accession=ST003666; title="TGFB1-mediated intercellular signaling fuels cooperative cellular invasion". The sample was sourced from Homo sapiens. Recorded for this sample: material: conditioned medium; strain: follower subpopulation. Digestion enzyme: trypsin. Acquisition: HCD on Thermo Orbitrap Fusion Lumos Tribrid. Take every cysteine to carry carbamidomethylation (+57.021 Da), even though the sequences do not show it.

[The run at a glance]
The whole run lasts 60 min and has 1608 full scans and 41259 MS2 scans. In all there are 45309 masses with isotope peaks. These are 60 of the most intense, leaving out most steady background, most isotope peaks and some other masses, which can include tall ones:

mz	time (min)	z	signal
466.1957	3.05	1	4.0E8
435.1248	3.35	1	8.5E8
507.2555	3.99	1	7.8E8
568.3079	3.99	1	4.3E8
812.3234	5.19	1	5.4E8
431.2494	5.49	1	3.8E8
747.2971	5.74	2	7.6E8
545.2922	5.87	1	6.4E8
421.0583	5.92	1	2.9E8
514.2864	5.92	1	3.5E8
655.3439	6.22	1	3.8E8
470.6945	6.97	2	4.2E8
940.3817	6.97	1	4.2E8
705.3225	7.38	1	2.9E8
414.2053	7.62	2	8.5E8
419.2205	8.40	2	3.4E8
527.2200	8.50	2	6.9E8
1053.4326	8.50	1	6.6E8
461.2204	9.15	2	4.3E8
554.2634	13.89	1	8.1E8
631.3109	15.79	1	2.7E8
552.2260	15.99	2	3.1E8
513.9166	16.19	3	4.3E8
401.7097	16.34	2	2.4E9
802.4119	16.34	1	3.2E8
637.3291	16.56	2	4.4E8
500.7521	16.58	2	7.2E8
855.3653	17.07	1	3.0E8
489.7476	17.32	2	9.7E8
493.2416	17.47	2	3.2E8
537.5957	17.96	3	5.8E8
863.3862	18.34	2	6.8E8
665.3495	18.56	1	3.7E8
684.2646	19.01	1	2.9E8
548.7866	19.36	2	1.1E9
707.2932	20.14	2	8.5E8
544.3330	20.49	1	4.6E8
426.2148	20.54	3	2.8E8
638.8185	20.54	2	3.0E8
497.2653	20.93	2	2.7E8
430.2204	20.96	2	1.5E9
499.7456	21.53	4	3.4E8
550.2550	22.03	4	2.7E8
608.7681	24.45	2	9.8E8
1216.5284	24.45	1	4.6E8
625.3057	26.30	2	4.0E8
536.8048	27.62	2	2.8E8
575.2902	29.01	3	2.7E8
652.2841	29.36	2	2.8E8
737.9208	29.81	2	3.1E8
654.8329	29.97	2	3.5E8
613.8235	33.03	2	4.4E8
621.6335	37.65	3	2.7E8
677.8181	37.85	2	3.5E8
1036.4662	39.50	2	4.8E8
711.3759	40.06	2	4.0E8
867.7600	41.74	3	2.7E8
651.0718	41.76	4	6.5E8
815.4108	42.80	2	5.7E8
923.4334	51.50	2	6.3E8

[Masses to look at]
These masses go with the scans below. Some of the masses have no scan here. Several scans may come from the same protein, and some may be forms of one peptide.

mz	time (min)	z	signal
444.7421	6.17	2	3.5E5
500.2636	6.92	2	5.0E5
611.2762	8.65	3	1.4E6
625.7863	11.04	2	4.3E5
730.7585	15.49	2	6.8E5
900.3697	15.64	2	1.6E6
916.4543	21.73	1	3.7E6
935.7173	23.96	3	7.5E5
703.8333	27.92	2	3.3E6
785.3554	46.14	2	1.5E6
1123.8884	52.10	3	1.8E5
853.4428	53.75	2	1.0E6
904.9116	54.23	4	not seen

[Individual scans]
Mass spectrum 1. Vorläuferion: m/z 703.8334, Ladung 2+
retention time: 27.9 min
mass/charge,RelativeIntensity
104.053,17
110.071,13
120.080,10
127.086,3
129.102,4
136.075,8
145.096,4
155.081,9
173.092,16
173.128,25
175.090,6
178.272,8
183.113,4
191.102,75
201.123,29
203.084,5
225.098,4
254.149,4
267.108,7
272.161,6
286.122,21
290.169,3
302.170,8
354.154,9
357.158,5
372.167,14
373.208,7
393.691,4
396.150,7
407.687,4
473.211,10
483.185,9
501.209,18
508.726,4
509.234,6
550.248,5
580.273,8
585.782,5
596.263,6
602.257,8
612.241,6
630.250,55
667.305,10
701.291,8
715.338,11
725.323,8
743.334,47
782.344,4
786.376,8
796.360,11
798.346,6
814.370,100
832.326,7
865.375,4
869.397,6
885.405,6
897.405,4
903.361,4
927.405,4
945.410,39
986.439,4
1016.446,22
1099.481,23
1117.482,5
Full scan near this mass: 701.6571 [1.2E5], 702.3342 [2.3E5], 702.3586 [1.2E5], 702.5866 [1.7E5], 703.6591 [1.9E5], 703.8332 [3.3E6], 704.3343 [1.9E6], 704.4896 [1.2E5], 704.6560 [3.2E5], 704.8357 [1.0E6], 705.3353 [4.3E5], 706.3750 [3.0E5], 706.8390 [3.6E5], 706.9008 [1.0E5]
Candidate: FSHEEIAMATVTA (99%)
From: Fructose-bisphosphate aldolase A (ALDOA, P04075)
Peak labels: b7 814.370 | y2 191.102 | b5 630.250 | b6 743.334 | b8 945.410 | int(TV) 201.123 | int(TV-CO) 173.128 | b10-H2O 1099.481 | b9 1016.446 | b4 501.209 | M immonium 104.053 | y2-H2O 173.092 | b3 372.167 | H immonium 110.071 | a6 715.338 | b7-H2O 796.360 | b8²⁺ 473.211 | F immonium 120.080 | int(SHEE) 483.185 | b3-H2O 354.154 | a7 786.376 | b6-H2O 725.323 | int(TVT) 302.170 | a5 602.257 | int(HE) 267.108 | y4-H2O 373.208 | int(HEE) 396.150 | y3-H2O 272.161 | int(HEEI) 509.234 | int(AM-CO) 175.090 | b5-H2O 612.241 | int(AM) 203.084 | b10-H2O²⁺ 550.248 | b10 1117.482 | int(SH) 225.098 | b9²⁺ 508.726 | b7²⁺ 407.687 | b8-H2O 927.405 | int(TV-H2O) 183.113 | y3 290.169

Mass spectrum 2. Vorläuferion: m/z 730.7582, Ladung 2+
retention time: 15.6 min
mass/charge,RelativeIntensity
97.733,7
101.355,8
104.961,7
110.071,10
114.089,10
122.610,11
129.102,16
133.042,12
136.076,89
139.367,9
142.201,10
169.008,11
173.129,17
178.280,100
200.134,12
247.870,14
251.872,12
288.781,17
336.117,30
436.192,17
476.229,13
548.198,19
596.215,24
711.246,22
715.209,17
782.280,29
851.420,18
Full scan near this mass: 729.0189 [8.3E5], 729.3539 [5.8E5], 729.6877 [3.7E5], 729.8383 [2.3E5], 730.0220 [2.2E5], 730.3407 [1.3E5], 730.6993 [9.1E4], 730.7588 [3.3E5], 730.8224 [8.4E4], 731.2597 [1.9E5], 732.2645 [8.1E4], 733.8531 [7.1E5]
Candidate: unassigned

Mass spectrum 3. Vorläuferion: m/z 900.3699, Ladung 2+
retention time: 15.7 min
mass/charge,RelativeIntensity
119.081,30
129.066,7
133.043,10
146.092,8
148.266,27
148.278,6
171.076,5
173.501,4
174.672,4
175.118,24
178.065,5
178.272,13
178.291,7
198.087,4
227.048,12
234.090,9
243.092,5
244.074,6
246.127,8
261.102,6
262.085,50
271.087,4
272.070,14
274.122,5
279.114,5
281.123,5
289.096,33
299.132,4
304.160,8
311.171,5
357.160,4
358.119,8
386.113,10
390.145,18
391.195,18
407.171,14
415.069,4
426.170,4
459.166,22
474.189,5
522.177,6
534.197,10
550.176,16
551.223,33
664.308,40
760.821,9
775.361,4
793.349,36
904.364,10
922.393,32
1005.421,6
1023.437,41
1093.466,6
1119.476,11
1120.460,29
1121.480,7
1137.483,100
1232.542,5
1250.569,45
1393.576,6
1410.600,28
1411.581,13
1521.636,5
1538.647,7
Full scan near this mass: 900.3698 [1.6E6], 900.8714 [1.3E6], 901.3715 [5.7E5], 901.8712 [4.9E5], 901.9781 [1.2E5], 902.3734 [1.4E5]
Candidate: TCQCINTEELCSER (99%)
From: Cysteine-rich motor neuron 1 protein (CRIM1, Q9NZV1)
Peak labels: y9 1137.483 | b2 262.085 | y10 1250.569 | y8 1023.437 | y5 664.308 | y6 793.349 | y4 551.223 | int(CQ) 289.096 | y7 922.393 | y9-NH3 1120.460 | y11 1410.600 | y1 175.118 | b3 390.145 | y3 391.195 | b4 550.176 | y9-H2O 1119.476 | y4-NH3 534.197 | C(cam) immonium 133.043 | a2 234.090 | y12-H2O²⁺ 760.821 | int(CI-CO) 246.127 | y2 304.160 | y12 1538.647 | y8-H2O 1005.421 | y11-NH3 1393.576 | a4 522.177 | b2-H2O 244.074 | int(CQ-CO) 261.102 | y12-NH3 1521.636 | int(CI) 274.122 | y10-H2O 1232.542

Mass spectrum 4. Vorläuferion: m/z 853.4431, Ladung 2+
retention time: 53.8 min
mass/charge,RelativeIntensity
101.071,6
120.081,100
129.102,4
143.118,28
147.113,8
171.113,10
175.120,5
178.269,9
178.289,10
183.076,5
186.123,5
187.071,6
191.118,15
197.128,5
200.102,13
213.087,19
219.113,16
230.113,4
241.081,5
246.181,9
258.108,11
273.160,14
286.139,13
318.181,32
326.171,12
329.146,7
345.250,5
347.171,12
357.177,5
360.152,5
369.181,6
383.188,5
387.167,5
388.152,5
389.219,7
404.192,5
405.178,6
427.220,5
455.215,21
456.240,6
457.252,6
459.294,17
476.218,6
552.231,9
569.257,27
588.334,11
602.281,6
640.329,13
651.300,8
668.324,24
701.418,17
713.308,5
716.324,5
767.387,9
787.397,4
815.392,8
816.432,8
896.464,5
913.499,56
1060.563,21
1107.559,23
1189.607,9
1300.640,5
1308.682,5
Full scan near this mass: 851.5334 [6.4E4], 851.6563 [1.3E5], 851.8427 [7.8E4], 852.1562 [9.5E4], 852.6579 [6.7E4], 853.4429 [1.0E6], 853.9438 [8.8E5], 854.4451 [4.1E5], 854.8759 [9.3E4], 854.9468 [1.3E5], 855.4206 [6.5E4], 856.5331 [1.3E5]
Candidate: GIFAQEFPDLENVVK (99%)
From: Deoxyribonuclease-2-alpha (DNASE2, O00115)
Peak labels: F immonium 120.081 | y8 913.499 | b3 318.181 | a2 143.118 | int(PDLEN) 569.257 | int(PDLENV) 668.324 | y9 1060.563 | int(PDLE) 455.215 | int(PD) 213.087 | y4 459.294 | y6 701.418 | int(FA) 219.113 | int(FA-CO) 191.118 | int(AQ) 200.102 | int(PDL) 326.171 | int(FAQ) 347.171 | int(QE) 258.108 | y5 588.334 | b2 171.113 | y10 1189.607 | y2 246.181 | y1 147.113 | int(AQE) 329.146 | b4 389.219 | int(QEF) 405.178 | y8²⁺ 457.252 | Q immonium 101.071 | y8-NH3 896.464 | int(QEF-H2O) 387.167 | int(FPD) 360.152 | y3 345.250 | int(LEN) 357.177 | y11-NH3 1300.640 | y1-H2O 129.102 | int(QE-CO) 230.113

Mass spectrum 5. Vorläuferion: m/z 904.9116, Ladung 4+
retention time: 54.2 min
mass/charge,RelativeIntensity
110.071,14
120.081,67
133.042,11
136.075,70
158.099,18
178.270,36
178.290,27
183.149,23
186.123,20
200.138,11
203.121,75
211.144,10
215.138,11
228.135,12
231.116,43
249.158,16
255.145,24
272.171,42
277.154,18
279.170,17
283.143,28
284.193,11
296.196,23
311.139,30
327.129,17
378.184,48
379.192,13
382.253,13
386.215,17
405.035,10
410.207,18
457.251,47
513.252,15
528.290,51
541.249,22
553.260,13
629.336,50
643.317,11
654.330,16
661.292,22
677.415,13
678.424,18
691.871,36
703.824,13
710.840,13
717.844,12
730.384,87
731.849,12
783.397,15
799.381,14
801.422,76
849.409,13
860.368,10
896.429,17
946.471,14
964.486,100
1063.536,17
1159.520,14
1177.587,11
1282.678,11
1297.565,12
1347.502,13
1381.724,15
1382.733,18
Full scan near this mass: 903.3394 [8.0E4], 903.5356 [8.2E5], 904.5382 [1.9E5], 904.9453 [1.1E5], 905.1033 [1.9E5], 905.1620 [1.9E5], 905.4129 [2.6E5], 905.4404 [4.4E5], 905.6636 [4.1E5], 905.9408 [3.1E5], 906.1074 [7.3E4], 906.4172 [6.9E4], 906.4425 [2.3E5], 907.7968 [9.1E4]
Candidate: MVFYIEACESGSMMNHLPDNINVYATTAANPR (90%)
From: Legumain (LGMN, Q99538)
Peak labels: y9 964.486 | y7 730.384 | y8 801.422 | a2 203.121 | Y immonium 136.075 | F immonium 120.081 | y5 528.290 | y6 629.336 | b3 378.184 | y4 457.251 | b2 231.116 | y2 272.171 | int(FY) 311.139 | int(FY-CO) 283.143 | y2-NH3 255.145 | int(LP-CO) 183.149 | b4 541.249 | int(YI) 277.154 | int(VFY) 410.207 | int(PDN) 327.129 | y3 386.215 | int(YI-CO) 249.158 | b5 654.330 | a4 513.252 | H immonium 110.071 | y9-H2O 946.471 | int(NI) 228.135 | y11 1177.587 | C(cam) immonium 133.042 | int(NI-CO) 200.138 | int(LP) 211.144

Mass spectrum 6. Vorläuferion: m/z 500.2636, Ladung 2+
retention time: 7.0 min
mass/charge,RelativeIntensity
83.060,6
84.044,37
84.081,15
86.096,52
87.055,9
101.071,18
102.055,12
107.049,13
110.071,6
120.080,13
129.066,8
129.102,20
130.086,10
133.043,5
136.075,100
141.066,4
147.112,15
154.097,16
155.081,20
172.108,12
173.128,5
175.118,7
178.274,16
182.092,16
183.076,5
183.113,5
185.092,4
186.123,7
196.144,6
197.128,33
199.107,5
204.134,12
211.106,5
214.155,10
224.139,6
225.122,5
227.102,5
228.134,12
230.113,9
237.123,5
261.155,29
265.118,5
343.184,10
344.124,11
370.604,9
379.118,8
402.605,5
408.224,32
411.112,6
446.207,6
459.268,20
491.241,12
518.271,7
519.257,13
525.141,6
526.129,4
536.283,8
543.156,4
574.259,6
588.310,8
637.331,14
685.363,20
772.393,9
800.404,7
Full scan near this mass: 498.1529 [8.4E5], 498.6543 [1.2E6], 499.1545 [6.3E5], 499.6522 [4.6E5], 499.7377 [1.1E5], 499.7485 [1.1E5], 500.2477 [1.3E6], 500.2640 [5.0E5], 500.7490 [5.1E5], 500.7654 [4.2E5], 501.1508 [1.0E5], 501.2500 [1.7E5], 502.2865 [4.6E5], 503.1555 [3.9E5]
Candidate: INSPEGAVGR (85%)
From: Deoxyribonuclease-2-alpha (DNASE2, O00115)
Peak labels: L/I immonium 86.096 | E-H2O immonium 84.044 | y5 459.268 | y7 685.363 | b2 228.134 | E immonium 102.055 | y7²⁺ 343.184 | y8 772.393 | N immonium 87.055 | y6 588.310 | y1 175.118 | b2-NH3 211.106

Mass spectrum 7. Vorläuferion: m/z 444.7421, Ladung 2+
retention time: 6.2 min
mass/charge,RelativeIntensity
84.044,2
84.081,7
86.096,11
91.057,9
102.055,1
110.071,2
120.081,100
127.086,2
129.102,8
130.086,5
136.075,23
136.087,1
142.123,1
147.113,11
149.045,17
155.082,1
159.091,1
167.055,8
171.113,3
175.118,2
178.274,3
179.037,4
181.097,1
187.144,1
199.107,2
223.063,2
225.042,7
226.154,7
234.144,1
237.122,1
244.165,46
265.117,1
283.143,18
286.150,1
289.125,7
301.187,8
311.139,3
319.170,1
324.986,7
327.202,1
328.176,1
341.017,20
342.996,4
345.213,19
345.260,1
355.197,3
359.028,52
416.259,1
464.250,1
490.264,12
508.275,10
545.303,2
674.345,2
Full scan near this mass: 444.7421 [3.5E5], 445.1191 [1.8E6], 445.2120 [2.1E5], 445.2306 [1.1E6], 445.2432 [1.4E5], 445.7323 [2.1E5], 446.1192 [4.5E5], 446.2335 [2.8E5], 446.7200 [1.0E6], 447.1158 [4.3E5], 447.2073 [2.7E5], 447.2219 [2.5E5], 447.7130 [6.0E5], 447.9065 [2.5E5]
Candidate: LTEEIQR (60%)
From: Legumain (LGMN, Q99538), if the peptide is right
Peak labels: L/I immonium 86.096 | y5 674.345 | y1 175.118 | E-H2O immonium 84.044 | y4 545.303 | y3 416.259 | y2-NH3 286.150 | a2 187.144 | E immonium 102.055

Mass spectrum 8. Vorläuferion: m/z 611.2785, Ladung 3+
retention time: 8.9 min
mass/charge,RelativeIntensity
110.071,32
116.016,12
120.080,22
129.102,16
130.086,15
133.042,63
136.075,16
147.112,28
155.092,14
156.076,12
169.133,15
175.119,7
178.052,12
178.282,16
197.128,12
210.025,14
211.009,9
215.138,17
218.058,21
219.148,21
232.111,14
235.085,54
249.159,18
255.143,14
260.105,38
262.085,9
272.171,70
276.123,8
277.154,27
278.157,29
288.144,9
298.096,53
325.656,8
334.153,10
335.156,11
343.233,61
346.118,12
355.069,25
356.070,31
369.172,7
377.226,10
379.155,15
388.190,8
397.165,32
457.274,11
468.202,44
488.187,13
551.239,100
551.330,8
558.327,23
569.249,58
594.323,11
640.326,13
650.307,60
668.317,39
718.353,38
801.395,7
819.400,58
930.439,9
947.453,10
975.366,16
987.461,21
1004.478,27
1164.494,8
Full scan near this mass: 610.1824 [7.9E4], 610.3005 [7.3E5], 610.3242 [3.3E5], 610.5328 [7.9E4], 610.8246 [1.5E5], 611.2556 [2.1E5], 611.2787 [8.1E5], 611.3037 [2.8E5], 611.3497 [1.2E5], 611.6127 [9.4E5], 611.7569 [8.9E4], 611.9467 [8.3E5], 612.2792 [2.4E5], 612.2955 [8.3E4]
Candidate: HCVATVCGQTCTNPVK (99%)
From: Cysteine-rich motor neuron 1 protein (CRIM1, Q9NZV1)
Peak labels: b5-H2O 551.239 | C(cam) immonium 133.042 | y3 343.233 | b6-H2O 650.307 | b5 569.249 | y7 819.400 | b2 298.096 | b4 468.202 | b6 668.317 | int(CV) 260.105 | y6 718.353 | b3 397.165 | H immonium 110.071 | y1 147.112 | y9 1004.478 | y5 558.327 | int(CG) 218.058 | y9-NH3 987.461 | y1-H2O 129.102 | y1-NH3 130.086 | int(PV-CO) 169.133 | b3-H2O 379.155 | int(CV-CO) 232.111 | a6 640.326 | int(PV) 197.128 | int(CGQ) 346.118 | y4 457.274 | y8 947.453 | y8-NH3 930.439 | int(TC) 262.085 | b6-H2O²⁺ 325.656 | b5-H2O²⁺ 276.123 | y7-H2O 801.395 | a3 369.172

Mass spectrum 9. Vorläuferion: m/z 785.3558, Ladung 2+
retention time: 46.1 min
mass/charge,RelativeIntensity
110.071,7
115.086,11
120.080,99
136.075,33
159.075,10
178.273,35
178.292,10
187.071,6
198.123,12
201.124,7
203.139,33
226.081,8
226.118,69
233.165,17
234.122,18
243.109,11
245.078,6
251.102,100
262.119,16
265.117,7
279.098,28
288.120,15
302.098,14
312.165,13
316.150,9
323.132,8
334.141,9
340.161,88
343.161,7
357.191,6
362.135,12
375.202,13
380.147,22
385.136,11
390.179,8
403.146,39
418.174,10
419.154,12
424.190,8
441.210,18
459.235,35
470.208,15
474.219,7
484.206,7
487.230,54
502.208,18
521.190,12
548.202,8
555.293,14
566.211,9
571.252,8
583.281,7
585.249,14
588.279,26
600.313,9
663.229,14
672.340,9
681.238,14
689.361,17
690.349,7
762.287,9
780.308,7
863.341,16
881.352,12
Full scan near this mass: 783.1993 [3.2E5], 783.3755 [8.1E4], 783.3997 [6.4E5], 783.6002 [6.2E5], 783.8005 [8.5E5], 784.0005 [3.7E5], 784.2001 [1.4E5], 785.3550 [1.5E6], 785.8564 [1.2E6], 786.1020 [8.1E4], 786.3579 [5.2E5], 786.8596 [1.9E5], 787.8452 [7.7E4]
Candidate: DYTGEDVTPQNFLA (99%)
From: Legumain (LGMN, Q99538)
Peak labels: a2 251.102 | F immonium 120.080 | int(PQN) 340.161 | int(PQNF) 487.230 | int(TGED) 403.146 | y2 203.139 | Y immonium 136.075 | b2 279.098 | b3 380.147 | int(TPQN) 441.210 | y6 689.361 | b8-H2O 863.341 | int(TGE) 288.120 | b6 681.238 | int(GED) 302.098 | b6-H2O 663.229 | int(NFL) 375.202 | b3-H2O 362.135 | b4-H2O 419.154 | b8 881.352 | b7-H2O 762.287 | y6-NH3 672.340 | int(DVT) 316.150 | b5 566.211 | int(PQNFL) 600.313 | b5-H2O 548.202 | int(QNF) 390.179 | b7 780.308

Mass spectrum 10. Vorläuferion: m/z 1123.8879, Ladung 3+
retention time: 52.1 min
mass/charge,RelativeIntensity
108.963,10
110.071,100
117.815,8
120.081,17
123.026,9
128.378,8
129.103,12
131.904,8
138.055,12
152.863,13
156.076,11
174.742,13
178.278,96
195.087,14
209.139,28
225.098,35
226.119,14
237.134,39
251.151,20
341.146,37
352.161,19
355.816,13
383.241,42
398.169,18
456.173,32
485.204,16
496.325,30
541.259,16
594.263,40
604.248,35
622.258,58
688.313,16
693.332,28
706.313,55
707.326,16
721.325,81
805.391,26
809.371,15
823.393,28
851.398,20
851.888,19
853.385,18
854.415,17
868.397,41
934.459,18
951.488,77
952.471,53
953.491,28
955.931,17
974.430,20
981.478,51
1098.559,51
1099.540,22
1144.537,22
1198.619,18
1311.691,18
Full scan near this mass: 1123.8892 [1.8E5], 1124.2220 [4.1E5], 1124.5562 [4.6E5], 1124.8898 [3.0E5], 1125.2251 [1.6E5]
Candidate: SGPQDHVFIYFTDHGSTGILVFPNEDLHVK (90%)
From: Legumain (LGMN, Q99538)
Peak labels: H immonium 110.071 | b7 721.325 | y8 951.488 | b6 622.258 | int(PNEDLH) 706.313 | y9 1098.559 | b9 981.478 | y3 383.241 | b8 868.397 | a6 594.263 | int(HV) 237.134 | int(PQD) 341.146 | b6-H2O 604.248 | int(PNED) 456.173 | y4 496.325 | a9 953.491 | int(HV-CO) 209.139 | a7 693.332 | b10 1144.537 | int(LH) 251.151 | b15²⁺ 851.398 | b4-H2O 352.161 | y8-NH3 934.459 | int(GPQD) 398.169 | F immonium 120.081 | b12-NH3²⁺ 688.313 | b5 485.204 | int(PQ) 226.119 | int(HG) 195.087 | y1-H2O 129.103

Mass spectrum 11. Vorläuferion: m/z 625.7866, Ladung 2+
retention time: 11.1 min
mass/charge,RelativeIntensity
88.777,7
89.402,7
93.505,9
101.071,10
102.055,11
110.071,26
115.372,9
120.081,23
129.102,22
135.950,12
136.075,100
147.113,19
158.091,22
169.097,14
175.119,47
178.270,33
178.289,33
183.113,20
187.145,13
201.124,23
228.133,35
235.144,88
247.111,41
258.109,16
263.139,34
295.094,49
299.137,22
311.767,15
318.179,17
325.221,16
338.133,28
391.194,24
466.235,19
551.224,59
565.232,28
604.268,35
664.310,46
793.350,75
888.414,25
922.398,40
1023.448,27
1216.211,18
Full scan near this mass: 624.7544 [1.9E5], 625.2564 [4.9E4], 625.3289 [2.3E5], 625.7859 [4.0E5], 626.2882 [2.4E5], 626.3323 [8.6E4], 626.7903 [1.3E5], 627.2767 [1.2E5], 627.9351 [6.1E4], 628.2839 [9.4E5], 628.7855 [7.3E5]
Against scan 3, the neutral mass is about 549.17 Da lighter. The peaks in common include that scan's y1, y3, y4, y5, y6, y7 and y8.
Candidate: INTEELCSER (99%)
From: Cysteine-rich motor neuron 1 protein (CRIM1, Q9NZV1)
Peak labels: y6 793.350 | y4 551.224 | y1 175.119 | y5 664.310 | y7 922.398 | b2 228.133 | y8 1023.448 | y3 391.194 | y1-NH3 158.091 | E immonium 102.055

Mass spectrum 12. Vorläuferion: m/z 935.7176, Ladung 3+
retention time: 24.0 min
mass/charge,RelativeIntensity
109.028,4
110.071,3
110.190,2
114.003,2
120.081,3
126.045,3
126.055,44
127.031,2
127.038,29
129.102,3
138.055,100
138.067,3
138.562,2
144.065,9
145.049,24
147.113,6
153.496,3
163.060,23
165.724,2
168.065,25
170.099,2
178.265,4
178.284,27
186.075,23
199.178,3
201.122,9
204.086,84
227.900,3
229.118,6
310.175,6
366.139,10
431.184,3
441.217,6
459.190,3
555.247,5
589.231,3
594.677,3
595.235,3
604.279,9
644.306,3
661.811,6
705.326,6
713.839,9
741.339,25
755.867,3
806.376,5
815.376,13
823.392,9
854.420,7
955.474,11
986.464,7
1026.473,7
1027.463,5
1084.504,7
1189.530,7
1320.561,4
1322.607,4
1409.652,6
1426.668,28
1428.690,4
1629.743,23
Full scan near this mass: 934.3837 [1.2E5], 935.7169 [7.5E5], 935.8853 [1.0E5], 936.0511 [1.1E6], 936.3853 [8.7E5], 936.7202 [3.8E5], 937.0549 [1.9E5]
Candidate: DLN[Glycan:HexNAc2Hex6]ETIHYMYK (90%)
From: Legumain (LGMN, Q99538)
Peak labels: HexNAc fragment oxonium 138.055 | HexNAc oxonium 204.086 | Y0 1426.668 | HexNAc-2H2O oxonium 168.065 | y5 741.339 | Y1 1629.743 | HexNAc-H2O oxonium 186.075 | Y1²⁺ 815.376 | y7 955.474 | HexHexNAc oxonium 366.139 | a2 201.122 | b7 823.392 | HexNAc fragment oxonium 144.065 | y4 604.279 | Y0²⁺ 713.839 | b8 986.464 | y8 1084.504 | y6 854.420 | y1 147.113 | b2 229.118 | y3 441.217 | y2 310.175 | b7-NH3 806.376 | b5-H2O 555.247 | int(HYMY) 595.235 | H immonium 110.071 | y1-H2O 129.102

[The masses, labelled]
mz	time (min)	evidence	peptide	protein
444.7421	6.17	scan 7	LTEEIQR (uncertain)	LGMN, if the peptide is right
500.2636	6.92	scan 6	INSPEGAVGR	DNASE2
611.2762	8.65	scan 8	HCVATVCGQTCTNPVK	CRIM1
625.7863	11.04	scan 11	INTEELCSER	CRIM1
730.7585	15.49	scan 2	unassigned	-
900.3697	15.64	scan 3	TCQCINTEELCSER	CRIM1
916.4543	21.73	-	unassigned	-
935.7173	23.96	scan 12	DLN[Glycan:HexNAc2Hex6]ETIHYMYK	LGMN
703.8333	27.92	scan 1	FSHEEIAMATVTA	ALDOA
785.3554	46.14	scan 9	DYTGEDVTPQNFLA	LGMN
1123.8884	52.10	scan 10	SGPQDHVFIYFTDHGSTGILVFPNEDLHVK	LGMN
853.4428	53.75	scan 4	GIFAQEFPDLENVVK	DNASE2
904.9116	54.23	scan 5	MVFYIEACESGSMMNHLPDNINVYATTAANPR	LGMN

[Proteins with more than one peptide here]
- Scans 3, 8 and 11: 3 peptides of Cysteine-rich motor neuron 1 protein (CRIM1, Q9NZV1). These scans cover residues 432-447 and 495-508 of its 1036 residues.
- Scans 4 and 6: 2 peptides of Deoxyribonuclease-2-alpha (DNASE2, O00115). These scans cover residues 68-77 and 188-202 of its 360 residues.
- Scans 5, 9, 10 and 12: 4 peptides of Legumain (LGMN, Q99538). These scans cover residues 102-115, 135-175 and 182-213 of its 433 residues. Scan 7 may belong here too.